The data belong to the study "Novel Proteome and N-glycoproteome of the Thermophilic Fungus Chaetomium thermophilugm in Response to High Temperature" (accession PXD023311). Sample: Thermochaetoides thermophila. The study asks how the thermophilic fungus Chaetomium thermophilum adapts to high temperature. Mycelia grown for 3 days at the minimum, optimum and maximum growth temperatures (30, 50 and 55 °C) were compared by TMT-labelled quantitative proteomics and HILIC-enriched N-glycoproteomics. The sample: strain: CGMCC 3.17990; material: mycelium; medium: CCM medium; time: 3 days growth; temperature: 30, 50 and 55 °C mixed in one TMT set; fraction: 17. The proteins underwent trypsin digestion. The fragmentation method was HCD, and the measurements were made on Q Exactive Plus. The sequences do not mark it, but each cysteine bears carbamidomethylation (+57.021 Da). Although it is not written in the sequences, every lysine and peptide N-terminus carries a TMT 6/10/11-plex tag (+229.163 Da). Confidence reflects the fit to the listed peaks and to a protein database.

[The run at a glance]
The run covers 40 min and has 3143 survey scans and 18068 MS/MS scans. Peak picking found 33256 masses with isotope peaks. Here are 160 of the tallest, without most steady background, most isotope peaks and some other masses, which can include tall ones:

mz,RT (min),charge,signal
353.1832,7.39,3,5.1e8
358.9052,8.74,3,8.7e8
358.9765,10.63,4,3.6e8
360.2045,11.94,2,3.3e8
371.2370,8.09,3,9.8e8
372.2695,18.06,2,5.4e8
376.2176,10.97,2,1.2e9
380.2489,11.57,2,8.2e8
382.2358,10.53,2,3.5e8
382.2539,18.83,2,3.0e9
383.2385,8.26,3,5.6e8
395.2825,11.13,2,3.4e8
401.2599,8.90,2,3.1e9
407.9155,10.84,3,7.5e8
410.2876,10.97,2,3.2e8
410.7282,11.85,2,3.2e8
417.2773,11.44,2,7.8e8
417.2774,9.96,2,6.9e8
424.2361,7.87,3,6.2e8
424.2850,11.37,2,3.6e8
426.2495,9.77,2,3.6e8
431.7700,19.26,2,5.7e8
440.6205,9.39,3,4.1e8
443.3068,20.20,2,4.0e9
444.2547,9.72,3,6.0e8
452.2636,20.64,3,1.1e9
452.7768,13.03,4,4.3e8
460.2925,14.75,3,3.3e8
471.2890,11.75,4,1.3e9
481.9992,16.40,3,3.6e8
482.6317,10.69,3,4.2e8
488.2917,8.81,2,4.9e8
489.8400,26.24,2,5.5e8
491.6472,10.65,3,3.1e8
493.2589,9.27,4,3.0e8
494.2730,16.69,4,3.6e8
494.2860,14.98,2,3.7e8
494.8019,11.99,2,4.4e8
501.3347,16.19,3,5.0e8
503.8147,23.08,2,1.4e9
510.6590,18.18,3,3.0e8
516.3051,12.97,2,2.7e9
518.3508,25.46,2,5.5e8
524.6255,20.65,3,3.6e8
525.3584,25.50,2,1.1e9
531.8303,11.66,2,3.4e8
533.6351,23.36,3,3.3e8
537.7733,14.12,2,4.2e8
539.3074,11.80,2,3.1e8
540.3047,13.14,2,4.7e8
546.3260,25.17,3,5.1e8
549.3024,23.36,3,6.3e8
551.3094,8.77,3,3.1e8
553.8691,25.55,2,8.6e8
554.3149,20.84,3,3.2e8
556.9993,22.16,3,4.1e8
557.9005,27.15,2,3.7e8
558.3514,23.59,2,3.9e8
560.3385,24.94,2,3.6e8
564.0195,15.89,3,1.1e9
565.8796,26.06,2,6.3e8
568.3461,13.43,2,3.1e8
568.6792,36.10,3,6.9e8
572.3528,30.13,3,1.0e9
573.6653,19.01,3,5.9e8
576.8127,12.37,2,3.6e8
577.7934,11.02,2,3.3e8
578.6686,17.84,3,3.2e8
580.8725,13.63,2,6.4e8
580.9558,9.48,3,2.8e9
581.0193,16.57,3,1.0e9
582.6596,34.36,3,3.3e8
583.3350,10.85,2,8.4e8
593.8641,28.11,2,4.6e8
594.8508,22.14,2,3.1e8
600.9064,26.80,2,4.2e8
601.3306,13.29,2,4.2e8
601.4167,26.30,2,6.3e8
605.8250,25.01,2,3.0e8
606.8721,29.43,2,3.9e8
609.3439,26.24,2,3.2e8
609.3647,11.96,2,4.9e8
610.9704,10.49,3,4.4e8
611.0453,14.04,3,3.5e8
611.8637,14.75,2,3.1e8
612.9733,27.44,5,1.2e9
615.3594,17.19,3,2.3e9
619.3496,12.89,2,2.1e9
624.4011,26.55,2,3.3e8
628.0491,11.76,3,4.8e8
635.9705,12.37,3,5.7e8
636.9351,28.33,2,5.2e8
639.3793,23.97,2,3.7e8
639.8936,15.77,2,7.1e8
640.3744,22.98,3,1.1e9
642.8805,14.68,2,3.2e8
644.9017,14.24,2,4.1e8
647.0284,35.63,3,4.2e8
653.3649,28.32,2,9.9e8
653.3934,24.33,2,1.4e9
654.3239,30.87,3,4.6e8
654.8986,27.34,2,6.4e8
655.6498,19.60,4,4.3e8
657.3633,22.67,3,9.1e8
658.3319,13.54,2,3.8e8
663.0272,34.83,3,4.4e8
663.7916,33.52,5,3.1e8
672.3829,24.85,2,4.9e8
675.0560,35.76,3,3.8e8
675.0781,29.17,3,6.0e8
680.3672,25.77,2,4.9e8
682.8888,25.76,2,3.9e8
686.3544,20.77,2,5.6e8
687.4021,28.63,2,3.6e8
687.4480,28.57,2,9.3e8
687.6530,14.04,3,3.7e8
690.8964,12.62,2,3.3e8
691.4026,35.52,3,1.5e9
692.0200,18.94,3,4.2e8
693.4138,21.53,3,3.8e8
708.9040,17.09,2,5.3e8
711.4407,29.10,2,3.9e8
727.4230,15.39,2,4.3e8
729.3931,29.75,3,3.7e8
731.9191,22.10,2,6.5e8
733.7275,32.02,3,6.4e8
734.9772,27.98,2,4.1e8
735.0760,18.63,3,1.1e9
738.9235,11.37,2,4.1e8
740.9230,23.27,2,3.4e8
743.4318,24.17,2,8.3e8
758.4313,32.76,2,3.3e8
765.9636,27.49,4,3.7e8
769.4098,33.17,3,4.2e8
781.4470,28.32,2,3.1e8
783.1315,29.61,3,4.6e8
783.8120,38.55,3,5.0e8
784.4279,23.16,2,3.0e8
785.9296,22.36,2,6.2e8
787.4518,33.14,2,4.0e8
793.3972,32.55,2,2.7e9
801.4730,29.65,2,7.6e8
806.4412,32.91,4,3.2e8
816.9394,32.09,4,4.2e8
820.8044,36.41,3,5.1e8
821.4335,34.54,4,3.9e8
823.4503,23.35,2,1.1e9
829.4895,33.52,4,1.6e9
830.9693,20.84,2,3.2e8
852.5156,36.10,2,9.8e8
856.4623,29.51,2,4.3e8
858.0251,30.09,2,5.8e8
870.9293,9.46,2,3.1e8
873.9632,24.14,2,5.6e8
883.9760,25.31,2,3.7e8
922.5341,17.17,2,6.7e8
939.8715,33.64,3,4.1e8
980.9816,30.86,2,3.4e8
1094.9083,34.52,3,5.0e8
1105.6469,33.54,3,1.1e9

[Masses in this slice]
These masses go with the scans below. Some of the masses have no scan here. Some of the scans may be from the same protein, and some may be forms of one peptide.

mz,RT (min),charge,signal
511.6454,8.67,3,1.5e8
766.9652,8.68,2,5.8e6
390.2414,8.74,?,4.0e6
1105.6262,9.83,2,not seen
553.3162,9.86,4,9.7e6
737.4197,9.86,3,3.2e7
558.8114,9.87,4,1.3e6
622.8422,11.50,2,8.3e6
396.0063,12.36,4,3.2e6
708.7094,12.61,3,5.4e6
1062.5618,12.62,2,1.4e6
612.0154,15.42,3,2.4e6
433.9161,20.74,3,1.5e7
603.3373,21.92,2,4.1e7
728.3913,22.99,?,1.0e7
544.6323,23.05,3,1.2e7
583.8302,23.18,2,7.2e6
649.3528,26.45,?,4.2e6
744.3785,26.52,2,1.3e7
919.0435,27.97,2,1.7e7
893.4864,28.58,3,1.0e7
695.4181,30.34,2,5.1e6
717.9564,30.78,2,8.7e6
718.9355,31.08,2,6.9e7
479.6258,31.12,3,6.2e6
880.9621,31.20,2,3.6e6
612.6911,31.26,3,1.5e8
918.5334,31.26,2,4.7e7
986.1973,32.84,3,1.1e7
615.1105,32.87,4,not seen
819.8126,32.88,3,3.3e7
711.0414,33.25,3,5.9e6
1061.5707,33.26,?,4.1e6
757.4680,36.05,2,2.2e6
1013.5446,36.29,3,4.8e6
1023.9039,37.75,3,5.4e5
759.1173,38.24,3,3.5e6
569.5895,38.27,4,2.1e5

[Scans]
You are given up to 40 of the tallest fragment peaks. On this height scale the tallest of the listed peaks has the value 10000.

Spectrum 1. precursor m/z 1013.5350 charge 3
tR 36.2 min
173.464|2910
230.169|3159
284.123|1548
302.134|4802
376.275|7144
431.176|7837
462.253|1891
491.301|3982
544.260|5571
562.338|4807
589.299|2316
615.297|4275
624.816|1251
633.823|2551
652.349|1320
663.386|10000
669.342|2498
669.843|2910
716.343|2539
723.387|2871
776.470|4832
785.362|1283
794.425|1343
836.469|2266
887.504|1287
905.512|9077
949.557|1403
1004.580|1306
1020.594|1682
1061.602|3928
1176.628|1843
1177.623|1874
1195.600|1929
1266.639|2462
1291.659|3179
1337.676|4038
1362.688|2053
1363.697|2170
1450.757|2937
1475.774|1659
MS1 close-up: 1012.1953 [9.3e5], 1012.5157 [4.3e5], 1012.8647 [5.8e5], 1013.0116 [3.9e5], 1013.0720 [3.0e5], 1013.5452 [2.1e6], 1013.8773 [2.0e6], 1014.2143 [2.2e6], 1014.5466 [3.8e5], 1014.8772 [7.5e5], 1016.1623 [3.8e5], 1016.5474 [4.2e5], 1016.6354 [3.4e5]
Marked peaks: none made
Leading candidate: not identified

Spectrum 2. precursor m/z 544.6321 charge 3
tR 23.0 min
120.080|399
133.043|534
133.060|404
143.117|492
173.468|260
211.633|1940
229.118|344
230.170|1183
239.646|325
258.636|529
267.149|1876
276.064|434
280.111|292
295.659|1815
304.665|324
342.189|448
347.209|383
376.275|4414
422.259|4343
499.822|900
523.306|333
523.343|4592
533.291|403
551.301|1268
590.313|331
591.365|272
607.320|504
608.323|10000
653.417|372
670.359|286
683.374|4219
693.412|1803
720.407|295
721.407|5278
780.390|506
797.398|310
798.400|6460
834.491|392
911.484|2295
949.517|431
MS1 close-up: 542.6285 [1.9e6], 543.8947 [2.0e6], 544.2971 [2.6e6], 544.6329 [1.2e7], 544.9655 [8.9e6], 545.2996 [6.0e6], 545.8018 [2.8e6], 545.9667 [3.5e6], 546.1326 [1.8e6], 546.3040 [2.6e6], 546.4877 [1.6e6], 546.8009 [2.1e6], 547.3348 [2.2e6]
Marked peaks: none made
Leading candidate: none found

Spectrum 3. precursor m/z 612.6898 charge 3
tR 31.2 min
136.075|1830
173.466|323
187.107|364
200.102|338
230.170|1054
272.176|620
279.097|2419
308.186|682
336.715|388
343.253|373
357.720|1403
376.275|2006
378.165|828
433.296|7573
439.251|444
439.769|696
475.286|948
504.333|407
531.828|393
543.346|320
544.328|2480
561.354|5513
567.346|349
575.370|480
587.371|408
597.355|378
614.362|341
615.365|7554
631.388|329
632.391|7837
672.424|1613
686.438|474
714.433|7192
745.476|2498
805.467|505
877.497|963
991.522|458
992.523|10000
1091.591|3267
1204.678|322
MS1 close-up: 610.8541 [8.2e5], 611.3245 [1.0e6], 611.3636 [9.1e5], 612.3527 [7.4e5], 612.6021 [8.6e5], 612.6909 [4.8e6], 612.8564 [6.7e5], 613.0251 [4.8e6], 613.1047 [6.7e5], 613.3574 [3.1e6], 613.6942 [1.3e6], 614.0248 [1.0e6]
Marked peaks:
992.523 → b7
632.391 → y4
433.296 → y2
615.365 → b4
714.433 → b5
561.354 → y3
1091.591 → b8
745.476 → y5
544.328 → b3
279.097 → internal-YD
376.275 → y1
136.075 → immonium Y
230.170 → tag ion
877.497 → b6
378.165 → internal-VYD
308.186 → y4-NH3^2+
686.438 → a5
587.371 → a4
597.355 → b4-H2O
343.253 → b1
200.102 → internal-AQ
1204.678 → b9
543.346 → y3-H2O
Leading candidate: ISNAVYDVIAQGK
Confidence: 99%
Alternative assignments: none close
From: Isocitrate dehydrogenase [NAD] subunit 1, mitochondrial (CTHT_0055800, G0SC38, Chaetomium thermophilum)

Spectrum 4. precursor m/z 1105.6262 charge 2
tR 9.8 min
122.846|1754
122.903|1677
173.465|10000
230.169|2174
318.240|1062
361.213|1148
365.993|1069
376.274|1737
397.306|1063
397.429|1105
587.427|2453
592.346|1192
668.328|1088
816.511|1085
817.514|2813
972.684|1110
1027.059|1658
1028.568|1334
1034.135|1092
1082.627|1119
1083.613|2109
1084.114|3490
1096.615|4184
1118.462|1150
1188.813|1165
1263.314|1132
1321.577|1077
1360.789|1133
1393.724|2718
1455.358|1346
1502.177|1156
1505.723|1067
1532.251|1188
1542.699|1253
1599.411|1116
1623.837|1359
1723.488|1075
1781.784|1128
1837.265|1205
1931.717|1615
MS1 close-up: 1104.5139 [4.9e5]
Marked peaks:
1096.615 → p-H2O^2+
817.514 → b3
1393.724 → y12
587.427 → b1
230.169 → tag ion
376.274 → y1
1623.837 → y14
592.346 → y3
Leading candidate: KTEPAATTSATTSEK
Confidence: 90%
Alternative assignments: none close
From: SAP domain-containing protein (CTHT_0068190, G0SH02, Chaetomium thermophilum)

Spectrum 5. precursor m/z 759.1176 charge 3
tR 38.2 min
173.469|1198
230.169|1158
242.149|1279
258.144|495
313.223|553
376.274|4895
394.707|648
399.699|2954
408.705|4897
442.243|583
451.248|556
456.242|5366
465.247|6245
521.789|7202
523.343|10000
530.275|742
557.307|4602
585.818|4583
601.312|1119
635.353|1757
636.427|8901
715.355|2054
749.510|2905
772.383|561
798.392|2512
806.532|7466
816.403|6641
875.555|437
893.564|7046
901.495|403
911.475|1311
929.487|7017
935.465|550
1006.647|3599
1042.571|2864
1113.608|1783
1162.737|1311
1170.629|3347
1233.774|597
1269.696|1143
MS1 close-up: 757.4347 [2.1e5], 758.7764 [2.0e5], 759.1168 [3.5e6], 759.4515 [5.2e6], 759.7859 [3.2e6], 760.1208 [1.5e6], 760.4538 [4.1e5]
Marked peaks:
523.343 → y2
636.427 → y3
806.532 → y5
893.564 → y6
929.487 → b7
816.403 → b6
376.274 → y1
1006.647 → y7
1170.629 → b10
749.510 → y4
1042.571 → b8
798.392 → b6-H2O
715.355 → b5
1113.608 → b9
911.475 → b7-H2O
1162.737 → y9
242.149 → internal-LAG
230.169 → tag ion
1269.696 → b11
601.312 → b4
530.275 → b3
1233.774 → y10
258.144 → internal-LSG
875.555 → y6-H2O
901.495 → a7
Leading candidate: NDAANTILAGVLSGIIFK
Confidence: 99%
Alternative assignments: none close
From: Mitochondrial import inner membrane translocase subunit tim23 (CTHT_0024480, G0S5E1, Chaetomium thermophilum)

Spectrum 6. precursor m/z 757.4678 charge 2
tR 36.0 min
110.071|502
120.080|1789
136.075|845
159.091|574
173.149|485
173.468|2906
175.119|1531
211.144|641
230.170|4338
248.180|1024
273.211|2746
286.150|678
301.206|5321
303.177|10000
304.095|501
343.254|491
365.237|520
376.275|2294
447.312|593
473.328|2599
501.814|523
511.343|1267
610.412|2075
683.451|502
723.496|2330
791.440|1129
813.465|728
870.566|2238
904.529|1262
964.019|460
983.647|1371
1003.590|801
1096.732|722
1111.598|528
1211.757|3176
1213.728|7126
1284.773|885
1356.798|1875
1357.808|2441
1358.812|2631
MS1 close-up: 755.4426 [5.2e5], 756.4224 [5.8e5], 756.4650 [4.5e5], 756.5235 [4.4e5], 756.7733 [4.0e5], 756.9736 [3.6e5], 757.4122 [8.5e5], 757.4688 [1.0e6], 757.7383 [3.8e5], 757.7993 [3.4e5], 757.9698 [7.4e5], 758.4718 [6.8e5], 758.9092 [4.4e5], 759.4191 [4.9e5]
Marked peaks:
303.177 → y2
1213.728 → y10
301.206 → b1
230.170 → tag ion
1211.757 → b9
273.211 → a1
723.496 → b5
870.566 → b6
610.412 → b4
120.080 → immonium F
175.119 → y1
983.647 → b7
511.343 → b3
904.529 → y7
791.440 → y6
1003.590 → y8
1096.732 → b8
286.150 → y2-NH3
211.144 → internal-PL
683.451 → internal-PLVLFI
Leading candidate: APLVLFILDQR
Confidence: 99%
Alternative assignments: none close
From: Transcription initiation factor TFIID subunit 2 (CTHT_0067030, G0SGN9, Chaetomium thermophilum)

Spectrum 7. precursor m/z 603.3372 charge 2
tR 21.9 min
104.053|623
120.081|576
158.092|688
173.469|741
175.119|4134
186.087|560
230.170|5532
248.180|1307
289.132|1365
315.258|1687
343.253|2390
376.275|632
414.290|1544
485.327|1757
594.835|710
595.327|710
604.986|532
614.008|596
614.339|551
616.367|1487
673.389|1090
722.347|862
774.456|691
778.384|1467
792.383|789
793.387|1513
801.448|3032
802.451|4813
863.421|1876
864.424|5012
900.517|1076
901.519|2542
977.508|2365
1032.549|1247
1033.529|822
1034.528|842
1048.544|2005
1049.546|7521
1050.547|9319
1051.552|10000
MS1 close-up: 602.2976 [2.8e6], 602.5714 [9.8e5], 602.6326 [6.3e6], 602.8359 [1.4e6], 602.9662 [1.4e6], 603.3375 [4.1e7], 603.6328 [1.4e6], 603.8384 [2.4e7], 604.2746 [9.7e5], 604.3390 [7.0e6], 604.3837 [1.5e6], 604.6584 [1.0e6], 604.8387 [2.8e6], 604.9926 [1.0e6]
Marked peaks:
230.170 → tag ion
175.119 → y1
801.448 → b6
343.253 → b1
863.421 → y8
485.327 → b3
315.258 → a1
414.290 → b2
616.367 → b4
289.132 → y2-NH3
673.389 → b5
900.517 → b7
792.383 → y7
158.092 → y1-NH3
104.053 → immonium M
Leading candidate: LAAMGQVMR
Confidence: 99%
Alternative assignments: none close
From: Mitochondrial import receptor subunit-like protein (CTHT_0062880, G0SE88, Chaetomium thermophilum)

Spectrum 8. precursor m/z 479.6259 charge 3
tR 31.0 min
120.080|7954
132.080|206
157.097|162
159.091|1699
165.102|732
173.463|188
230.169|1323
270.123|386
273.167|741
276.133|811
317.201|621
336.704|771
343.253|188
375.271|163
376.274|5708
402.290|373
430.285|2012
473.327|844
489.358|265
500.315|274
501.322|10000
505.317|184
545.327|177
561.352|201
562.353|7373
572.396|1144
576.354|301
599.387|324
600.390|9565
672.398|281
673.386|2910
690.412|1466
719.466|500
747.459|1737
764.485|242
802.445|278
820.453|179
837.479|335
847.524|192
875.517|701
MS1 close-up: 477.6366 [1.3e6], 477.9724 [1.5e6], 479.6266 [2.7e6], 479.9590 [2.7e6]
Marked peaks:
501.322 → b3
600.390 → b4
120.080 → immonium F
562.353 → y2
376.274 → y1
673.386 → y3-NH3
430.285 → b2
747.459 → b5
159.091 → immonium W
690.412 → y3
230.169 → tag ion
572.396 → a4
473.327 → a3
276.133 → internal-FQ
273.167 → y2-NH3^2+
875.517 → b6
317.201 → b1
719.466 → a5
402.290 → a2
837.479 → y4
672.398 → y3-H2O
847.524 → a6
820.453 → y4-NH3
545.327 → y2-NH3
Leading candidate: SLAVFQWK
Confidence: 99%
Alternative assignments: none close
From: Mitochondrial import receptor subunit-like protein (CTHT_0062880, G0SE88, Chaetomium thermophilum)

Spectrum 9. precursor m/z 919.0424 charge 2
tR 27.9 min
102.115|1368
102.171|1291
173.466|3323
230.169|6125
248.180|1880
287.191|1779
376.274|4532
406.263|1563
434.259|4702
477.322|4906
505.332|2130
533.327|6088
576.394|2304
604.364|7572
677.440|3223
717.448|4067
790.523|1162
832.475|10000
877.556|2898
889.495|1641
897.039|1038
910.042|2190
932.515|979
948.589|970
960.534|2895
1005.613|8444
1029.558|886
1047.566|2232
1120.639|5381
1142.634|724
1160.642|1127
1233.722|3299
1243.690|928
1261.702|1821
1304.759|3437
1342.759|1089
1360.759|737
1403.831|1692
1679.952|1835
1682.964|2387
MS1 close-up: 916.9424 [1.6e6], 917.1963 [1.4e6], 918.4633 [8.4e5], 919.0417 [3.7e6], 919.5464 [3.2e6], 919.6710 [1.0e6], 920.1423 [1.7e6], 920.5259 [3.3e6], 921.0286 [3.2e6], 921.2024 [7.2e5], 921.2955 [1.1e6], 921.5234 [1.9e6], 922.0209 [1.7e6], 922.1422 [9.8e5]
Marked peaks:
832.475 → b6
1005.613 → y8
604.364 → b4
230.169 → tag ion
533.327 → b3
1120.639 → y9
477.322 → y2
434.259 → b2
376.274 → y1
717.448 → b5
1304.759 → y11
1233.722 → y10
677.440 → y4
877.556 → y6
960.534 → b8
576.394 → y3
1047.566 → b9
910.042 → p-H2O^2+
505.332 → a3
1261.702 → b11
287.191 → b1
1403.831 → y12
889.495 → b7
406.263 → a2
790.523 → y5
1160.642 → b10
1342.759 → b12-H2O
948.589 → y7
1243.690 → b11-H2O
1029.558 → b9-H2O
1360.759 → b12
1142.634 → b10-H2O
Leading candidate: GFVAIDGASLTVTK
Confidence: 99%
Alternative assignments: none close
From: Riboflavin synthase (CTHT_0052740, G0SDR7, Chaetomium thermophilum)

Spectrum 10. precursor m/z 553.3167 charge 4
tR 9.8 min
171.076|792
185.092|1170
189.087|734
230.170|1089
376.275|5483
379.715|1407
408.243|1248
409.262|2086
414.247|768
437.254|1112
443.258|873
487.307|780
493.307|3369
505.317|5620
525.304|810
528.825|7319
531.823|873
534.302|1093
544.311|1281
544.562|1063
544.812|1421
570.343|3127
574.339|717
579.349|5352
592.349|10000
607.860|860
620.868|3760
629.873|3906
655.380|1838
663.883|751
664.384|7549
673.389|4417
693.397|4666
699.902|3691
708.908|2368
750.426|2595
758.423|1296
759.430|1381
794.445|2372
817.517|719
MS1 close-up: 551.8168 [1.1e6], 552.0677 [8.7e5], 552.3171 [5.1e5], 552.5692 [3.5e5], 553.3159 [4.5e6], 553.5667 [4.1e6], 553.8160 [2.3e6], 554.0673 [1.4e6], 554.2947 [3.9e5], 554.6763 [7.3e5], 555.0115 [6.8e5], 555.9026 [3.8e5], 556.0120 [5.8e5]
The same neutral mass as scan 4, in a different charge state and at about the same time. Recurring here: scan 4's b3, y1 and y3.
Marked peaks:
592.349 → y3
664.384 → b9-H2O^2+
528.825 → b6^2+
505.317 → y2
376.275 → y1
579.349 → b7^2+
693.397 → y4
673.389 → b9^2+
629.873 → b8^2+
620.868 → b8-H2O^2+
699.902 → b10-H2O^2+
493.307 → b5^2+
570.343 → b7-H2O^2+
750.426 → b11-H2O^2+
794.445 → y5
708.908 → b10^2+
409.262 → b3^2+
759.430 → b11^2+
230.170 → tag ion
171.076 → internal-TS-H2O
487.307 → y2-H2O
189.087 → internal-TS
817.517 → b3
574.339 → y3-H2O
Leading candidate: KTEPAATTSATTSEK
Confidence: 99%
Alternative assignments: none close
From: SAP domain-containing protein (CTHT_0068190, G0SH02, Chaetomium thermophilum)

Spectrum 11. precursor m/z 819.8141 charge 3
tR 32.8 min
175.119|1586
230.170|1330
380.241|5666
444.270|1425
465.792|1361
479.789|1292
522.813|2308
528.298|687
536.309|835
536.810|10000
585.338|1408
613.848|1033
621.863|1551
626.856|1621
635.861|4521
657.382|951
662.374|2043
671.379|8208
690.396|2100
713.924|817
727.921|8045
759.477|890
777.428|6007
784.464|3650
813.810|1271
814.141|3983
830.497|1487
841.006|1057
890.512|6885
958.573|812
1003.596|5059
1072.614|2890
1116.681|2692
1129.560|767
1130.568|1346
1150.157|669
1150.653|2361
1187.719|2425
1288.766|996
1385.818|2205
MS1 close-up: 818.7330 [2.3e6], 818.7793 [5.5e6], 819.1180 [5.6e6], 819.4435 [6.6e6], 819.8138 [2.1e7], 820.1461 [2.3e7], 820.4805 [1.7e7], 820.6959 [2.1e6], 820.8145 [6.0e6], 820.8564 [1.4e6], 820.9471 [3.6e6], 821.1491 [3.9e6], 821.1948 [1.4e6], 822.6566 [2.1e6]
Marked peaks:
536.810 → b6^2+
671.379 → b9^2+
727.921 → b10^2+
890.512 → y8
777.428 → y7
380.241 → b3^2+
1003.596 → y9
635.861 → b8^2+
814.141 → p-NH3^3+
784.464 → b11^2+
1072.614 → b6
1116.681 → y10
1187.719 → y11
1385.818 → y13
690.396 → y6
662.374 → b9-H2O^2+
626.856 → b8-H2O^2+
175.119 → y1
444.270 → b4^2+
585.338 → b7^2+
230.170 → tag ion
479.789 → b5^2+
813.810 → p-H2O^3+
841.006 → b12^2+
1288.766 → y12
759.477 → b3
958.573 → b5
528.298 → b6-NH3^2+
Leading candidate: GKDQANPTALLLSGTMLLR
Confidence: 99%
Alternative assignments: none close
From: Isocitrate dehydrogenase [NAD] subunit 1, mitochondrial (CTHT_0055800, G0SC38, Chaetomium thermophilum)

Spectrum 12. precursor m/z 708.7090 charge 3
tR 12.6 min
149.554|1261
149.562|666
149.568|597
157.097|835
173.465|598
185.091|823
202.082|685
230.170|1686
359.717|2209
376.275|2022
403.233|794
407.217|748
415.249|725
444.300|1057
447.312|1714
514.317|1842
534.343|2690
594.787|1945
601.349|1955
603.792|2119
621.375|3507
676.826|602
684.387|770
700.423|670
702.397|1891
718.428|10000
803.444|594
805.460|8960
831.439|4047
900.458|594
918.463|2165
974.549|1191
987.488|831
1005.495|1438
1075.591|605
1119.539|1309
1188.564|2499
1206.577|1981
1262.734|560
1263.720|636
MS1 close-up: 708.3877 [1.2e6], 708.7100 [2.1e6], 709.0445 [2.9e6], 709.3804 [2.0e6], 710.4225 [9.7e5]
Marked peaks:
718.428 → y5
805.460 → y6
831.439 → b6
621.375 → y4
534.343 → y3
1188.564 → b10-H2O
359.717 → y5^2+
918.463 → b7
376.275 → y1
1206.577 → b10
601.349 → b4
702.397 → b5
514.317 → b3
447.312 → y2
230.170 → tag ion
1005.495 → b8
1119.539 → b9
157.097 → internal-SP-CO
987.488 → b8-H2O
185.091 → internal-SP
403.233 → y6^2+
684.387 → b5-H2O
415.249 → b2
202.082 → internal-SN
700.423 → y5-H2O
803.444 → a6
900.458 → b7-H2O
Leading candidate: GQVSTESSNSISPSSAK
Confidence: 99%
Alternative assignments: none close
From: Uncharacterized protein (CTHT_0054660, G0SBS9, Chaetomium thermophilum)

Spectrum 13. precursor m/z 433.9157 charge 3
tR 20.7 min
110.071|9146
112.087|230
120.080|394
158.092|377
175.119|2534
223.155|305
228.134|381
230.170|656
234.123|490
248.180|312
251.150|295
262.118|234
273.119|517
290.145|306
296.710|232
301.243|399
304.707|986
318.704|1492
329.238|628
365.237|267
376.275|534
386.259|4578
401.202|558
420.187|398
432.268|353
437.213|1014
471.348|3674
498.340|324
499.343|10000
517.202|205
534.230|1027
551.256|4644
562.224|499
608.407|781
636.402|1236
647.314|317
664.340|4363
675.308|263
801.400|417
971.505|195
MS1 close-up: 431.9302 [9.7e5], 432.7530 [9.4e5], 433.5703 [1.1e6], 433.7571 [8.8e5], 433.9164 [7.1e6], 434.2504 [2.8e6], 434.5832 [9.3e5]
Marked peaks:
499.343 → b3
110.071 → immonium H
551.256 → y4
386.259 → b2
664.340 → y5
471.348 → a3
175.119 → y1
318.704 → b4^2+
636.402 → b4
534.230 → y4-NH3
437.213 → y3
608.407 → a4
230.170 → tag ion
329.238 → b1
401.202 → y6^2+
273.119 → y2-NH3
234.123 → internal-NF-CO
801.400 → y6
301.243 → a1
420.187 → y3-NH3
120.080 → immonium F
228.134 → internal-LN
158.092 → y1-NH3
432.268 → b6^2+
647.314 → y5-NH3
290.145 → y2
223.155 → internal-LH-CO
251.150 → internal-LH
262.118 → internal-NF
112.087 → immonium R-NH3
971.505 → y8
Leading candidate: VGLHLNFDR
Confidence: 99%
Alternative assignments: none close
From: tRNA (adenine(58)-N(1))-methyltransferase catalytic subunit TRM61 (CTHT_0064980, G0SG44, Chaetomium thermophilum)

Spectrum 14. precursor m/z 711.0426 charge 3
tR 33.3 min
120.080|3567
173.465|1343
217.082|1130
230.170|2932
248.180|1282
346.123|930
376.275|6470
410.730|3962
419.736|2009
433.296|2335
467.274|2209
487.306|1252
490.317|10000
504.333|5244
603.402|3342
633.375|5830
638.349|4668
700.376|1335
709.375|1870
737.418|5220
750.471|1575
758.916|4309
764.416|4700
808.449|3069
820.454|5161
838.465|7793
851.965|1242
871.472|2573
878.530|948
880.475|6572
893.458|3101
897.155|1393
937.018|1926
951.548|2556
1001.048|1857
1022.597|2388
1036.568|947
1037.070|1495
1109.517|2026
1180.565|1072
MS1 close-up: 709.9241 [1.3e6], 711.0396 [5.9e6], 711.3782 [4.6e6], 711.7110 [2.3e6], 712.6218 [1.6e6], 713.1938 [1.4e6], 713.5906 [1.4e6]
Marked peaks:
838.465 → b6
376.275 → y1
633.375 → y3
504.333 → y2
737.418 → b5
820.454 → b6-H2O
764.416 → y4
638.349 → b4
120.080 → immonium F
893.458 → y5
230.170 → tag ion
951.548 → b7
487.306 → y2-NH3
217.082 → internal-SE
1180.565 → y8
346.123 → internal-SEE
Leading candidate: GFGFVTLASEEMQ[Deamidated]QK
Confidence: 99%
Alternative assignments: none close
From: RRM domain-containing protein (CTHT_0034440, G0S6C7, Chaetomium thermophilum)

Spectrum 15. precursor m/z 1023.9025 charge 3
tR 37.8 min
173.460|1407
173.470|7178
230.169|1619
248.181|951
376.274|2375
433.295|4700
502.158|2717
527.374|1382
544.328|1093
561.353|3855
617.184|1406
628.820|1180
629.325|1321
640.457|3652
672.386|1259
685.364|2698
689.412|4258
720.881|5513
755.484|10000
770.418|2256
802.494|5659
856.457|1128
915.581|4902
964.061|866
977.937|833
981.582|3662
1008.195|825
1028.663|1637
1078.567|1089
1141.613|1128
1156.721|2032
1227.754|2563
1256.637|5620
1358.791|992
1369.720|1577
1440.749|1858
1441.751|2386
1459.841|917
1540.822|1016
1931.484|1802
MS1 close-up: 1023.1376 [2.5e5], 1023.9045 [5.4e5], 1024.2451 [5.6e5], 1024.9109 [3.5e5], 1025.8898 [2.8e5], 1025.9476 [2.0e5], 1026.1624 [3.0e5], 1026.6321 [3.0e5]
Marked peaks:
755.484 → b5
802.494 → y5
1256.637 → b9
915.581 → y6
433.295 → y2
689.412 → y4
561.353 → y3
981.582 → b7
640.457 → b4
502.158 → internal-DPEC
1227.754 → y9
1441.751 → b11 isotope
376.274 → y1
1156.721 → y8
1440.749 → b11
1028.663 → y7
230.169 → tag ion
1369.720 → b10
527.374 → b3
672.386 → y4-NH3
1141.613 → b8
544.328 → y3-NH3
1358.791 → y10
1459.841 → y11
Leading candidate: ALIIDPECDIAVATMAQLLLQQGK
Confidence: 99%
Alternative assignments: none close
From: Mitochondrial import receptor subunit-like protein (CTHT_0062880, G0SE88, Chaetomium thermophilum)

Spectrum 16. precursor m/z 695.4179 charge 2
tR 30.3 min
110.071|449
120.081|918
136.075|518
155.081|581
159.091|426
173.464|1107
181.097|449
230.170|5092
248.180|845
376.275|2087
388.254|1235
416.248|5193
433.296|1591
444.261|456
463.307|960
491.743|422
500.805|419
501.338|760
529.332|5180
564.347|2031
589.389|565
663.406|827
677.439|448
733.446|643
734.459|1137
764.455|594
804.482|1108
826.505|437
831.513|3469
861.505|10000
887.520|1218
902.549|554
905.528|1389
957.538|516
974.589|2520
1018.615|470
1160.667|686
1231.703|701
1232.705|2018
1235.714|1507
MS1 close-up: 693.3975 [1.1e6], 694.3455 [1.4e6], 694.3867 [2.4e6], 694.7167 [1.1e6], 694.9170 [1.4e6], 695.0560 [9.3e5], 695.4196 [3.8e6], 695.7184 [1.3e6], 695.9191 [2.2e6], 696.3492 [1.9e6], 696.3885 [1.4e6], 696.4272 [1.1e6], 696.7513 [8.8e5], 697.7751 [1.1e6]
Marked peaks:
861.505 → y6
416.248 → b1
529.332 → b2
230.170 → tag ion
974.589 → y7
376.275 → y1
433.296 → y2
388.254 → a1
663.406 → y4
501.338 → a2
764.455 → y5
957.538 → b6
826.505 → b5
159.091 → immonium W
Leading candidate: WLPTVMGK
Confidence: 99%
Alternative assignments: none close
From: Ubiquitin-like modifier-activating enzyme ATG7 (CTHT_0052280, G0SDM2, Chaetomium thermophilum)

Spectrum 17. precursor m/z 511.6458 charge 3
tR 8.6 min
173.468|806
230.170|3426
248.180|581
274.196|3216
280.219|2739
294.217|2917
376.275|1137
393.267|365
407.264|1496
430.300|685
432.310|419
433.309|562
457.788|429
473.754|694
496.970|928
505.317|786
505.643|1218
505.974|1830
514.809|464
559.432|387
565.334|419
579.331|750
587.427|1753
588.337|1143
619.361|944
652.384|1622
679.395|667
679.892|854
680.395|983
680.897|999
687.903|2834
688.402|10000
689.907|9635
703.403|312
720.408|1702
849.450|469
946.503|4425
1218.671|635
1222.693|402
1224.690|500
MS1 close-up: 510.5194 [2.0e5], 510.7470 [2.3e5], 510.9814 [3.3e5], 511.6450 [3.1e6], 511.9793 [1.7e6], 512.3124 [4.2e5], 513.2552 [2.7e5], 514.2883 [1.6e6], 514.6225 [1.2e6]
Marked peaks:
946.503 → y6
230.170 → tag ion
294.217 → b1^2+
505.974 → p-NH3^3+
587.427 → b1
720.408 → y4
407.264 → b3^2+
505.643 → p-H2O^3+
376.275 → y1
619.361 → y3
505.317 → y2
579.331 → b6^2+
473.754 → y6^2+
849.450 → y5
514.809 → b5^2+
457.788 → b4^2+
559.432 → a1
Leading candidate: KPETNEK
Confidence: 99%
Alternative assignments: none close
From: RRM domain-containing protein (CTHT_0034440, G0S6C7, Chaetomium thermophilum)

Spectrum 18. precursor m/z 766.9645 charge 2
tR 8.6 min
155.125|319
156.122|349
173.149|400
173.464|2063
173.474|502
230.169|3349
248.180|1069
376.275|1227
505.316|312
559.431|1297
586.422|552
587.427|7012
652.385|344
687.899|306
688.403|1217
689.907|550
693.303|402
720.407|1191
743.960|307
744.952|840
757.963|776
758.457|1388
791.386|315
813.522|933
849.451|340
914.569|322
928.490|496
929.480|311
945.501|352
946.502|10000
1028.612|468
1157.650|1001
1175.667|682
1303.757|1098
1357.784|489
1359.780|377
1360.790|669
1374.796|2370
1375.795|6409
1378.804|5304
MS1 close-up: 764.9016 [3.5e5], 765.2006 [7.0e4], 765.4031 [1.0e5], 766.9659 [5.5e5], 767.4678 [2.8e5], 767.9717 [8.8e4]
The same neutral mass as scan 17, in a different charge state and at about the same time. Recurring here: scan 17's b1, y1, y2, y4, y5 and y6.
Marked peaks:
946.502 → y6
587.427 → b1
230.169 → tag ion
758.457 → p-NH3^2+
559.431 → a1
376.275 → y1
720.407 → y4
1157.650 → b6
813.522 → b3
757.963 → p-H2O^2+
928.490 → y6-H2O
1028.612 → b5
849.451 → y5
914.569 → b4
505.316 → y2
929.480 → y6-NH3
Leading candidate: KPETNEK
Confidence: 99%
Alternative assignments: none close
From: RRM domain-containing protein (CTHT_0034440, G0S6C7, Chaetomium thermophilum)

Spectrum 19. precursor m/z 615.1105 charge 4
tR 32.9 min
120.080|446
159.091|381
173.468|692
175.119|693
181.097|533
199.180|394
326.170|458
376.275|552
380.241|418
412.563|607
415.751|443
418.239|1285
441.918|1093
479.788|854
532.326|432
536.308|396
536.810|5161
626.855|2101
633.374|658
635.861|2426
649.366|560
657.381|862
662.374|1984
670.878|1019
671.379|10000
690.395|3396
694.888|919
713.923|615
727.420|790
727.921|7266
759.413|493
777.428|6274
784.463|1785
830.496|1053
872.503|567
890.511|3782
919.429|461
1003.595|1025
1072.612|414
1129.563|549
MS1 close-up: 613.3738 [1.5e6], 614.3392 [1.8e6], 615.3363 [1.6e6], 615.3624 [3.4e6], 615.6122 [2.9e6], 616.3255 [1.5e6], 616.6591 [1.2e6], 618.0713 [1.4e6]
The same neutral mass as scan 11, in a different charge state and at about the same time. Recurring here: scan 11's b9^2+, b10^2+, b11^2+, y1, y6, y7, y8 and y9.
Marked peaks:
671.379 → b9^2+
727.921 → b10^2+
777.428 → y7
536.810 → b6^2+
890.511 → y8
690.395 → y6
635.861 → b8^2+
626.855 → b8-H2O^2+
662.374 → b9-H2O^2+
784.463 → b11^2+
1003.595 → y9
479.788 → b5^2+
175.119 → y1
633.374 → y5
872.503 → y8-H2O
759.413 → y7-H2O
532.326 → y4
380.241 → b3^2+
1072.612 → b6
Leading candidate: GKDQANPTALLLSGTMLLR
Confidence: 99%
Alternative assignments: none close
From: Isocitrate dehydrogenase [NAD] subunit 1, mitochondrial (CTHT_0055800, G0SC38, Chaetomium thermophilum)

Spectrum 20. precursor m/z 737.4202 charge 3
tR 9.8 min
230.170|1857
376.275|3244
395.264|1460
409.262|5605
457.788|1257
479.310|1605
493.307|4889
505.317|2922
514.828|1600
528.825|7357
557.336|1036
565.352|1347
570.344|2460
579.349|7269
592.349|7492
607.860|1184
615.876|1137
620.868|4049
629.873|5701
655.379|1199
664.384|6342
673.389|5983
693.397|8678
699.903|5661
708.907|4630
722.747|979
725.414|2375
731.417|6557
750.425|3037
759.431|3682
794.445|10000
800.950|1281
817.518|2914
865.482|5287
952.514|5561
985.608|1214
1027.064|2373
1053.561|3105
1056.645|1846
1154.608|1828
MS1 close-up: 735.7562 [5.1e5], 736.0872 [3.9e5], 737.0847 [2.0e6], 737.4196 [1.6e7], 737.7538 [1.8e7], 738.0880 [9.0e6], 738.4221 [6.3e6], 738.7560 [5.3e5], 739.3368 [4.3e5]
Same neutral mass as scan 4, in a different charge state and at about the same time. Recurring here: that scan's b3, y1 and y3.
Marked peaks:
794.445 → y5
693.397 → y4
592.349 → y3
528.825 → b6^2+
579.349 → b7^2+
731.417 → p-H2O^3+
664.384 → b9-H2O^2+
673.389 → b9^2+
629.873 → b8^2+
699.903 → b10-H2O^2+
409.262 → b3^2+
952.514 → y7
865.482 → y6
493.307 → b5^2+
708.907 → b10^2+
620.868 → b8-H2O^2+
759.431 → b11^2+
376.275 → y1
1053.561 → y8
750.425 → b11-H2O^2+
505.317 → y2
817.518 → b3
570.344 → b7-H2O^2+
230.170 → tag ion
1056.645 → b6
1154.608 → y9
800.950 → b12-H2O^2+
457.788 → b4^2+
985.608 → b5
Leading candidate: KTEPAATTSATTSEK
Confidence: 99%
Alternative assignments: none close
From: SAP domain-containing protein (CTHT_0068190, G0SH02, Chaetomium thermophilum)

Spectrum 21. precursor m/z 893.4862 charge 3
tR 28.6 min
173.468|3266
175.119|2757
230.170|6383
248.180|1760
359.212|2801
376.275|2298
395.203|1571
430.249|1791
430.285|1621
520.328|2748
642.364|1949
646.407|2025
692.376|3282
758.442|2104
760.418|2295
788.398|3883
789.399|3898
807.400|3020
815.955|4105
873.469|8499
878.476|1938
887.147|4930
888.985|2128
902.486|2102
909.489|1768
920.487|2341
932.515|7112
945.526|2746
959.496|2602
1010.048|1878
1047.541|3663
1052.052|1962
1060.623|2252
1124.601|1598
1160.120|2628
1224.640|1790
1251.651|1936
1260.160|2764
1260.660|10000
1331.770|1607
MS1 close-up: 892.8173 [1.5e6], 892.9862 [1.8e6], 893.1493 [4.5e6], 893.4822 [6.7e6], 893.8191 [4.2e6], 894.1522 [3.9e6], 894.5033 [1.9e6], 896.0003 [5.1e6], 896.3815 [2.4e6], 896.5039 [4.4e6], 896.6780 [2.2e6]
Marked peaks:
873.469 → b12^2+
932.515 → y9
230.170 → tag ion
887.147 → p-H2O^3+
815.955 → b11^2+
789.399 → b5 isotope
788.398 → b5
1047.541 → y10
359.212 → b1
175.119 → y1
945.526 → y16^2+
1160.120 → y20^2+
888.985 → y15^2+
758.442 → b10^2+
1052.052 → b16^2+
1010.048 → y17^2+
430.249 → b2
1124.601 → y19^2+
Leading candidate: EATQELSAVKDDATQGLSSLR via the M+1 peak
Confidence: 99%
Alternative assignments: none close
From: BSD domain-containing protein (CTHT_0041350, G0SA84, Chaetomium thermophilum)

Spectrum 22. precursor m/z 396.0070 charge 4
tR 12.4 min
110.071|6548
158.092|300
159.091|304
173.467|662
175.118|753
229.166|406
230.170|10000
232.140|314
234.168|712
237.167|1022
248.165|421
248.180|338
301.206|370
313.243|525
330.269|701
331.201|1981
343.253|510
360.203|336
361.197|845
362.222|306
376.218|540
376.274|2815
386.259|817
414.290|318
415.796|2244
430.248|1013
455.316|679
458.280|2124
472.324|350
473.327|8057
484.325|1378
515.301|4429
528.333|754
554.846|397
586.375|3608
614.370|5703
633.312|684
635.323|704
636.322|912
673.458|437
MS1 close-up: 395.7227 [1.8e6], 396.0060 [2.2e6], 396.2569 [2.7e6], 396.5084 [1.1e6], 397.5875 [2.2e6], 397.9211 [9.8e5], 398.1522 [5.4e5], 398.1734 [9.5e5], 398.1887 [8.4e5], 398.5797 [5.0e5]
Marked peaks:
230.170 → tag ion
473.327 → y2
110.071 → immonium H
614.370 → b4
515.301 → b3
586.375 → a4
376.274 → y1
415.796 → y3^2+
458.280 → b2
484.325 → y4^2+
237.167 → y2^2+
455.316 → y2-H2O
376.218 → b5^2+
343.253 → b1
554.846 → b6^2+
Leading candidate: LDGVHKPK
Confidence: 99%
Alternative assignments: none close
From: Uncharacterized protein (CTHT_0014160, G0S1M7, Chaetomium thermophilum)

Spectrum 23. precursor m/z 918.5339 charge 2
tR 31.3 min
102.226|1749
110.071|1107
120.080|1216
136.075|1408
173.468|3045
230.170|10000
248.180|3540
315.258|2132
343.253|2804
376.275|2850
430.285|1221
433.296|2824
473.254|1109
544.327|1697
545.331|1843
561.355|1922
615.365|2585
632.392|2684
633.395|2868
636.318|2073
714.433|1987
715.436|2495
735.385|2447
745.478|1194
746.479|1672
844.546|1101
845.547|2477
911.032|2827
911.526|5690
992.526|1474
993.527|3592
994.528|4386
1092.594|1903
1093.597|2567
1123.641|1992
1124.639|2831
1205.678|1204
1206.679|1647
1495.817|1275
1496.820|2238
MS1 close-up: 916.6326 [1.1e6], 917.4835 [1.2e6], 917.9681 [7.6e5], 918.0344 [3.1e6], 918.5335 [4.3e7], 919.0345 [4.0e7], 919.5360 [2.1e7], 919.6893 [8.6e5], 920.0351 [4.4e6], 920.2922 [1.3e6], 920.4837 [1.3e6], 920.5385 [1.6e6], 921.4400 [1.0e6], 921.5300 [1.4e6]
Same neutral mass as scan 3, in a different charge state and at about the same time. Recurring here: scan 3's b4, b5, b7, y1, y2, y3, y4 and y5.
Marked peaks:
230.170 → tag ion
376.275 → y1
433.296 → y2
343.253 → b1
632.392 → y4
615.365 → b4
315.258 → a1
714.433 → b5
561.355 → y3
544.327 → b3
992.526 → b7
136.075 → immonium Y
430.285 → b2
745.478 → y5
844.546 → y6
Leading candidate: ISNAVYDVIAQGK
Confidence: 99%
Alternative assignments: none close
From: Isocitrate dehydrogenase [NAD] subunit 1, mitochondrial (CTHT_0055800, G0SC38, Chaetomium thermophilum)

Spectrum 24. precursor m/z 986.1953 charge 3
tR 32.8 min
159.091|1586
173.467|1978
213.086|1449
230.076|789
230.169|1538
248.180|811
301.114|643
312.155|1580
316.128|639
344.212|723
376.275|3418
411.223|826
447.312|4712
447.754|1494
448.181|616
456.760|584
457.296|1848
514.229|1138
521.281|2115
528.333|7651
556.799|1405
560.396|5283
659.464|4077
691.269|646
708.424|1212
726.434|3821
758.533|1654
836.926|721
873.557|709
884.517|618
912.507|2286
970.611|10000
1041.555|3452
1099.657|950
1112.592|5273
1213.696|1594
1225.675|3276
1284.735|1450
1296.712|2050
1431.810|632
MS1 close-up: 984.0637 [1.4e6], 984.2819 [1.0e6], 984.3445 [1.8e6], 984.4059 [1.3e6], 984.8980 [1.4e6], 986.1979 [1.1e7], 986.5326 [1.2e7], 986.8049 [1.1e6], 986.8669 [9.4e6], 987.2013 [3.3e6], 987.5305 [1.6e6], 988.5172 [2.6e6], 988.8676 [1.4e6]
Marked peaks:
970.611 → y7
528.333 → b3
560.396 → y3
1112.592 → b8
447.312 → y2
659.464 → y4
726.434 → b5
1041.555 → b7
376.275 → y1
1225.675 → b9
912.507 → b6
1296.712 → b10
457.296 → b2
758.533 → y5
1213.696 → y9
159.091 → immonium W
312.155 → internal-PDV
230.169 → tag ion
1284.735 → y10
213.086 → internal-PD
708.424 → b5-H2O
514.229 → internal-PTWE
1099.657 → y8
411.223 → internal-PDVV
230.076 → internal-N[Deamidated]N
344.212 → b1
873.557 → y6
301.114 → internal-AN[Deamidated]N
316.128 → internal-WE
1431.810 → y11
884.517 → a6
448.181 → internal-AN[Deamidated]NF
Leading candidate: NLAPTWEALAN[Deamidated]NFANEPDVVIAK
Confidence: 45%
Alternative assignments: NLAPTWEALANN[Deamidated]FANEPDVVIAK (45%)
From: protein disulfide-isomerase (CTHT_0065740, G0SGB6, Chaetomium thermophilum)

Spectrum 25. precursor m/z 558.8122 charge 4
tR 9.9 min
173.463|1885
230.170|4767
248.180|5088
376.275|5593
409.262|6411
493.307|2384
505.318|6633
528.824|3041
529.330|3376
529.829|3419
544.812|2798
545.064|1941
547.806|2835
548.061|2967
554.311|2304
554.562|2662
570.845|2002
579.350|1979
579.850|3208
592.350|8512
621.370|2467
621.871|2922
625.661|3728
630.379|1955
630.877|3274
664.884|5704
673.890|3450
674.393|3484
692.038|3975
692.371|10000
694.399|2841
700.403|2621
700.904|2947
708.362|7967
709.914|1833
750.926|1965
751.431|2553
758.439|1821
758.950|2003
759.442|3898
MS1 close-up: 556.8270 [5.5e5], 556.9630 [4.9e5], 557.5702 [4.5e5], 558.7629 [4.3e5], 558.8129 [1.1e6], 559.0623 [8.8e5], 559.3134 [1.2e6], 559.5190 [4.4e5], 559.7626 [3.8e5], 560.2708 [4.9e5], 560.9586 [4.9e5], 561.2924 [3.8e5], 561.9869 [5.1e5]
Marked peaks: none made
Leading candidate: unassigned

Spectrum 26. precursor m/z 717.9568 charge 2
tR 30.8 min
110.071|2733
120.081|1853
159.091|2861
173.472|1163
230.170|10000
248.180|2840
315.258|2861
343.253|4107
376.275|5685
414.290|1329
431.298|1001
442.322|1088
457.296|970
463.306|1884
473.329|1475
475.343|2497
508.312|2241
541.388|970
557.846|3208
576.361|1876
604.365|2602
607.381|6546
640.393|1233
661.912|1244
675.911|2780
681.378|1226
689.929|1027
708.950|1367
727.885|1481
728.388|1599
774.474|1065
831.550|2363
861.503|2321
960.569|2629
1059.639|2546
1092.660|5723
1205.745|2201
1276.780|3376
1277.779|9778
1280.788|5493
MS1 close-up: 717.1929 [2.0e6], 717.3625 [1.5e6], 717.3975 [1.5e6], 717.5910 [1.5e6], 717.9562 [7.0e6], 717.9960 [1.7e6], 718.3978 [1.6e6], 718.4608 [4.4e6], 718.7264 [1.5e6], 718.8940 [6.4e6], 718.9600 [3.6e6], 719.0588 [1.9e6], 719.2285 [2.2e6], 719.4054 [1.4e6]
Marked peaks:
230.170 → tag ion
1092.660 → y9
376.275 → y1
343.253 → b1
315.258 → a1
960.569 → b8
604.365 → b4
1059.639 → b9
475.343 → y2
831.550 → y6
861.503 → b7
120.081 → immonium F
708.950 → p-H2O^2+
774.474 → b6
457.296 → b3
Leading candidate: IGGFLGSVVK
Confidence: 99%
Alternative assignments: none close
From: BSD domain-containing protein (CTHT_0041350, G0SA84, Chaetomium thermophilum)

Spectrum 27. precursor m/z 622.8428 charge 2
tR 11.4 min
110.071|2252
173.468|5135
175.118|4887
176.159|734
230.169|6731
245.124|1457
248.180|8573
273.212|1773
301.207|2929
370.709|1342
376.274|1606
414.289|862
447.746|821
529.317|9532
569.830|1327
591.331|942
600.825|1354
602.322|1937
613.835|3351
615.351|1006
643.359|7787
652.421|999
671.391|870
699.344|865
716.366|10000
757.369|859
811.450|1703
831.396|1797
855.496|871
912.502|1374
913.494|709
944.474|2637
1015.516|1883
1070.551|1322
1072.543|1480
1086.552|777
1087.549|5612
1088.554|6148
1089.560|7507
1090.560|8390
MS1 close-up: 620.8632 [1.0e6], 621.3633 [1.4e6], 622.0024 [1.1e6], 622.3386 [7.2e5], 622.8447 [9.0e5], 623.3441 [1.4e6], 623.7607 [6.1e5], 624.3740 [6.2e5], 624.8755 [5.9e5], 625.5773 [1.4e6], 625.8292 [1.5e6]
Marked peaks:
716.366 → y7
529.317 → b3
643.359 → b4
230.169 → tag ion
175.118 → y1
613.835 → p-H2O^2+
301.207 → b1
944.474 → y9
602.322 → y6
831.396 → y8
273.212 → a1
811.450 → b6
245.124 → y2-NH3
912.502 → b7
1070.551 → b9
699.344 → y7-NH3
414.289 → b2
Leading candidate: ALDNPATASR
Confidence: 99%
Alternative assignments: none close
From: O-acyltransferase (CTHT_0068350, G0SH17, Chaetomium thermophilum)

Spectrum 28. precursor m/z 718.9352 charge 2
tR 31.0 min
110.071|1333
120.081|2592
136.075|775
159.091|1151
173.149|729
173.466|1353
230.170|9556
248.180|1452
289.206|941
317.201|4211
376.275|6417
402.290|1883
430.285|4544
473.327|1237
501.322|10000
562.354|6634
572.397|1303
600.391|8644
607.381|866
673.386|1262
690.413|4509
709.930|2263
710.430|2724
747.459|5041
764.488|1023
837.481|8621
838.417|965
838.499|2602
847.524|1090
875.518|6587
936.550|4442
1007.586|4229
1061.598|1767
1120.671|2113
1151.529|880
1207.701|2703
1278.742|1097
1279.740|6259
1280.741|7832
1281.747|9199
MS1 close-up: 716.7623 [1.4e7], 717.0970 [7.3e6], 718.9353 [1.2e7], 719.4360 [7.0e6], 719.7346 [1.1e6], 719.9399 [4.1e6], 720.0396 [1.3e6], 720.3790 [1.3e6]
The same neutral mass as scan 8, in a different charge state and at about the same time. Recurring here: scan 8's b3, b4, b5, b6, y1, y2, y3 and y4.
Marked peaks:
501.322 → b3
230.170 → tag ion
600.391 → b4
837.481 → y4
562.354 → y2
875.518 → b6
376.275 → y1
747.459 → b5
430.285 → b2
690.413 → y3
936.550 → y5
1007.586 → y6
317.201 → b1
710.430 → p-NH3^2+
120.081 → immonium F
709.930 → p-H2O^2+
1120.671 → y7
402.290 → a2
1061.598 → b7
572.397 → a4
673.386 → y3-NH3
473.327 → a3
159.091 → immonium W
847.524 → a6
289.206 → a1
Leading candidate: SLAVFQWK
Confidence: 99%
Alternative assignments: none close
From: Mitochondrial import receptor subunit-like protein (CTHT_0062880, G0SE88, Chaetomium thermophilum)

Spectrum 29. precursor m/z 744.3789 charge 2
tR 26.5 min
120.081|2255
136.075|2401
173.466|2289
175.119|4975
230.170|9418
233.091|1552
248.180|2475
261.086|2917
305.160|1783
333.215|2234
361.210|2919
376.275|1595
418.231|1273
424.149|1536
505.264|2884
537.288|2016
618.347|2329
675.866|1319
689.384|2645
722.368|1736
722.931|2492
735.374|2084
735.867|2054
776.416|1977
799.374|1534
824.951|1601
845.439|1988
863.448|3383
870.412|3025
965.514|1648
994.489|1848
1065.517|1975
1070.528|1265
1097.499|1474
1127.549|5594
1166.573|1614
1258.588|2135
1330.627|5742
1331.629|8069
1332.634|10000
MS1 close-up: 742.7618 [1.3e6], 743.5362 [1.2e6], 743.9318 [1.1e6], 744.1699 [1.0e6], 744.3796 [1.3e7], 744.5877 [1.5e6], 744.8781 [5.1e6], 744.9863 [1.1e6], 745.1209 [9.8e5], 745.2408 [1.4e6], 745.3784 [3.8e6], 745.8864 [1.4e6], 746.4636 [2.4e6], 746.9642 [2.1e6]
Marked peaks:
230.170 → tag ion
1127.549 → y11
175.119 → y1
863.448 → b7
870.412 → y8
361.210 → b1
505.264 → b3
689.384 → b5
618.347 → b4
120.081 → immonium F
333.215 → a1
735.374 → p-H2O^2+
735.867 → p-NH3^2+
845.439 → b7-H2O
776.416 → b6
1065.517 → b9
994.489 → b8
305.160 → y2-NH3
1166.573 → b10
799.374 → y7
418.231 → b2
1070.528 → y10
Leading candidate: MGSIASSMATFR
Confidence: 99%
Alternative assignments: none close
From: Mitochondrial import receptor subunit-like protein (CTHT_0062880, G0SE88, Chaetomium thermophilum)

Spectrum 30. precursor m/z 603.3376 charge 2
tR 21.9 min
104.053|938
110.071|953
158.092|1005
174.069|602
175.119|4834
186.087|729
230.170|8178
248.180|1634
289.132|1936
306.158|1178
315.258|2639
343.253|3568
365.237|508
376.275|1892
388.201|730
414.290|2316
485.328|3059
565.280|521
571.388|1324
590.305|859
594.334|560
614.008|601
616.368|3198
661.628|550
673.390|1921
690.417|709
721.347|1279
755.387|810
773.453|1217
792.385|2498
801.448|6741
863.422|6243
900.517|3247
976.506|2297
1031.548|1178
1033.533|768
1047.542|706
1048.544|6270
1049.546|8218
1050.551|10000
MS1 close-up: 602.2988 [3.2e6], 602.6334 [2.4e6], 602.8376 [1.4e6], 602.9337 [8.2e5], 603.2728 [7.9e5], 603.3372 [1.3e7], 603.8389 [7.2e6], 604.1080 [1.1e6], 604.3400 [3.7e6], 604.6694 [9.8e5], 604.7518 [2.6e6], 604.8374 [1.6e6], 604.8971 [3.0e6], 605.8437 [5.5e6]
The same precursor as scan 7 and at about the same time. Shared peaks include scan 7's b3, b4, b5, b6, b7, y1, y7 and y8.
Marked peaks:
230.170 → tag ion
801.448 → b6
863.422 → y8
175.119 → y1
343.253 → b1
900.517 → b7
616.368 → b4
485.328 → b3
315.258 → a1
792.385 → y7
414.290 → b2
289.132 → y2-NH3
673.390 → b5
721.347 → y6
773.453 → a6
306.158 → y2
1031.548 → b8
158.092 → y1-NH3
104.053 → immonium M
590.305 → y5
388.201 → y3-NH3
186.087 → internal-GQ
594.334 → p-H2O^2+
Leading candidate: LAAMGQVMR
Confidence: 99%
Alternative assignments: none close
From: Mitochondrial import receptor subunit-like protein (CTHT_0062880, G0SE88, Chaetomium thermophilum)

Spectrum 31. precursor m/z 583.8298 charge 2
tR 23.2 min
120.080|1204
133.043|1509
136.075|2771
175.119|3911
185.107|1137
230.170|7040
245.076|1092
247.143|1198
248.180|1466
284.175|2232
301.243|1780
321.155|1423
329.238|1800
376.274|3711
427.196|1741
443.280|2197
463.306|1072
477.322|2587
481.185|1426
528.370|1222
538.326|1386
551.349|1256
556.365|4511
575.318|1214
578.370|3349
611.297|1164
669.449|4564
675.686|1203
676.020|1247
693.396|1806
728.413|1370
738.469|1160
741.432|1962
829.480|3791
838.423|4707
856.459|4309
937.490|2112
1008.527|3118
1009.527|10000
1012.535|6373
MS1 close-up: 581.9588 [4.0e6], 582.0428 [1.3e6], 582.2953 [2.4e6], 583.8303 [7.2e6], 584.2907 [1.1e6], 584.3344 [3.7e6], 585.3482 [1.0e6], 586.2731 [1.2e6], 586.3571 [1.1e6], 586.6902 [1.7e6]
Marked peaks:
230.170 → tag ion
838.423 → y6
669.449 → b4
556.365 → b3
175.119 → y1
829.480 → b5
136.075 → immonium Y
443.280 → b2
329.238 → b1
301.243 → a1
133.043 → immonium C(cam)
481.185 → y3-NH3
321.155 → y2-NH3
528.370 → a3
575.318 → p-NH3^2+
611.297 → y4
Leading candidate: VNILCYR
Confidence: 99%
Alternative assignments: none close
From: Ubiquitin-like modifier-activating enzyme ATG7 (CTHT_0052280, G0SDM2, Chaetomium thermophilum)

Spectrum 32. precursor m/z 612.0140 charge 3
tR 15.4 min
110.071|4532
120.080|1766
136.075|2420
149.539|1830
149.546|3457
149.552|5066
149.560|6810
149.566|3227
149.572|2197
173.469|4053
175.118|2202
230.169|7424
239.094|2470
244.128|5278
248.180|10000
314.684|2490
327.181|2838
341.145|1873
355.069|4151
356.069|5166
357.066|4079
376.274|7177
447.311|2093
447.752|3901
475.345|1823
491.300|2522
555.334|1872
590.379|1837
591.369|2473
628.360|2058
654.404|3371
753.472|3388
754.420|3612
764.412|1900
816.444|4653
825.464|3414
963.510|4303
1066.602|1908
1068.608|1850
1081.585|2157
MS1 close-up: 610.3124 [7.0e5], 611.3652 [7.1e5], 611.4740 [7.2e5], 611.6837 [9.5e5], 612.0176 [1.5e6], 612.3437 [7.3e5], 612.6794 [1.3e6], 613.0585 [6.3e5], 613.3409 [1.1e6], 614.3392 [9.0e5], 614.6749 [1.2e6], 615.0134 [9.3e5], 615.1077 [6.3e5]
Marked peaks:
230.169 → tag ion
376.274 → y1
110.071 → immonium H
447.752 → b6^2+
754.420 → y4
825.464 → y5
327.181 → b4^2+
591.369 → y3
136.075 → immonium Y
1066.602 → y7
Leading candidate: GHTQLQIAYNTK via the M+2 peak
Confidence: 80%
Alternative assignments: GHTQLQ[Deamidated]IAYNTK via the M+1 peak (5%)
From: Transcription initiation factor TFIID subunit 2 (CTHT_0067030, G0SGN9, Chaetomium thermophilum)

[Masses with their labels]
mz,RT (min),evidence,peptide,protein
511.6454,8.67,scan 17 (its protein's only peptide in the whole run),KPETNEK,RRM domain-containing protein (G0S6C7) (rests on one peptide)
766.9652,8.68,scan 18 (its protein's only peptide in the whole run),KPETNEK,RRM domain-containing protein (G0S6C7) (rests on one peptide)
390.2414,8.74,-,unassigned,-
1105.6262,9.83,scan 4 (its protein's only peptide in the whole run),KTEPAATTSATTSEK,SAP domain-containing protein (G0SH02) (rests on one peptide)
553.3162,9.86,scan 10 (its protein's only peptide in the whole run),KTEPAATTSATTSEK,SAP domain-containing protein (G0SH02) (rests on one peptide)
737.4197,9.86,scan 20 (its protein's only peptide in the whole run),KTEPAATTSATTSEK,SAP domain-containing protein (G0SH02) (rests on one peptide)
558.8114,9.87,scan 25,unassigned,-
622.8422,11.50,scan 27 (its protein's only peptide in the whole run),ALDNPATASR,O-acyltransferase (G0SH17) (rests on one peptide)
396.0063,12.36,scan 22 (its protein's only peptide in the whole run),LDGVHKPK,Uncharacterized protein (G0S1M7) (rests on one peptide)
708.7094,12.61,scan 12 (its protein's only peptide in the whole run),GQVSTESSNSISPSSAK,Uncharacterized protein (G0SBS9) (rests on one peptide)
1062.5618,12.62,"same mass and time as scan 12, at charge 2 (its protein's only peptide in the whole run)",GQVSTESSNSISPSSAK,Uncharacterized protein (G0SBS9) (rests on one peptide)
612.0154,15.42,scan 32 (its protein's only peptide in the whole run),GHTQLQIAYNTK via the M+2 peak (uncertain),Transcription initiation factor TFIID subunit 2 (G0SGN9) (rests on one peptide)
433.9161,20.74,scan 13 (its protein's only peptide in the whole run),VGLHLNFDR,tRNA (adenine(58)-N(1))-methyltransferase catalytic subunit TRM61 (G0SG44) (rests on one peptide)
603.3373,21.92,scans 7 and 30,LAAMGQVMR,Mitochondrial import receptor subunit-like protein (G0SE88)
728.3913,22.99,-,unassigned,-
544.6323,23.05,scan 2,unassigned,-
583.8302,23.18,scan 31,VNILCYR,Ubiquitin-like modifier-activating enzyme ATG7 (G0SDM2)
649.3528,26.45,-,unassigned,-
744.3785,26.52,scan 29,MGSIASSMATFR,Mitochondrial import receptor subunit-like protein (G0SE88)
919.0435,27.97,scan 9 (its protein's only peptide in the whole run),GFVAIDGASLTVTK,Riboflavin synthase (G0SDR7) (rests on one peptide)
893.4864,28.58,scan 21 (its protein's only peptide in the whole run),EATQELSAVKDDATQGLSSLR via the M+1 peak,BSD domain-containing protein (G0SA84) (rests on one peptide)
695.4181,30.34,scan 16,WLPTVMGK,Ubiquitin-like modifier-activating enzyme ATG7 (G0SDM2)
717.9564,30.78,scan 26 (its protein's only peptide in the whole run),IGGFLGSVVK,BSD domain-containing protein (G0SA84) (rests on one peptide)
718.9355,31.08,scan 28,SLAVFQWK,Mitochondrial import receptor subunit-like protein (G0SE88)
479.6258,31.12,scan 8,SLAVFQWK,Mitochondrial import receptor subunit-like protein (G0SE88)
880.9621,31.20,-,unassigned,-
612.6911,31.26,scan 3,ISNAVYDVIAQGK,"Isocitrate dehydrogenase [NAD] subunit 1, mitochondrial (G0SC38)"
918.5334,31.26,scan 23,ISNAVYDVIAQGK,"Isocitrate dehydrogenase [NAD] subunit 1, mitochondrial (G0SC38)"
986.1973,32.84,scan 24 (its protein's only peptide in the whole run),NLAPTWEALAN[Deamidated]NFANEPDVVIAK (uncertain),protein disulfide-isomerase (G0SGB6) (rests on one peptide)
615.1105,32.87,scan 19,GKDQANPTALLLSGTMLLR,"Isocitrate dehydrogenase [NAD] subunit 1, mitochondrial (G0SC38)"
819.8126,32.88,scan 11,GKDQANPTALLLSGTMLLR,"Isocitrate dehydrogenase [NAD] subunit 1, mitochondrial (G0SC38)"
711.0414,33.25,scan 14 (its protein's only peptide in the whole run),GFGFVTLASEEMQ[Deamidated]QK,RRM domain-containing protein (G0S6C7) (rests on one peptide)
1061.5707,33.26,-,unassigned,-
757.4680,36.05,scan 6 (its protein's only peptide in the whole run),APLVLFILDQR,Transcription initiation factor TFIID subunit 2 (G0SGN9) (rests on one peptide)
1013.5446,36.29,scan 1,unassigned,-
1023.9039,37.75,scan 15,ALIIDPECDIAVATMAQLLLQQGK,Mitochondrial import receptor subunit-like protein (G0SE88)
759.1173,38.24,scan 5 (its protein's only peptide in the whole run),NDAANTILAGVLSGIIFK,Mitochondrial import inner membrane translocase subunit tim23 (G0S5E1) (rests on one peptide)
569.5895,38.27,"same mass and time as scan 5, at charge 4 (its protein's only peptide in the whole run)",NDAANTILAGVLSGIIFK,Mitochondrial import inner membrane translocase subunit tim23 (G0S5E1) (rests on one peptide)

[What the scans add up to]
- Scans 3, 11, 19 and 23: 2 peptides of Isocitrate dehydrogenase [NAD] subunit 1, mitochondrial (CTHT_0055800, G0SC38, Chaetomium thermophilum). These scans cover residues 325-343 and 354-366 of its 393 residues.
- Scans 6 and 32: 2 peptides of Transcription initiation factor TFIID subunit 2 (CTHT_0067030, G0SGN9, Chaetomium thermophilum). These scans cover residues 481-491 and 640-651 of its 1589 residues.
- Scans 7, 8, 15, 28, 29 and 30: 4 peptides of Mitochondrial import receptor subunit-like protein (CTHT_0062880, G0SE88, Chaetomium thermophilum). These scans cover residues 450-461, 518-525, 538-561 and 609-617 of its 617 residues.
- Scans 14, 17 and 18: 2 peptides of RRM domain-containing protein (CTHT_0034440, G0S6C7, Chaetomium thermophilum). These scans cover residues 130-136 and 296-310 of its 369 residues.
- Scans 16 and 31: 2 peptides of Ubiquitin-like modifier-activating enzyme ATG7 (CTHT_0052280, G0SDM2, Chaetomium thermophilum). These scans cover residues 270-276 and 486-493 of its 699 residues.
- Scans 21 and 26: 2 peptides of BSD domain-containing protein (CTHT_0041350, G0SA84, Chaetomium thermophilum). These scans cover residues 65-74 and 82-102 of its 462 residues.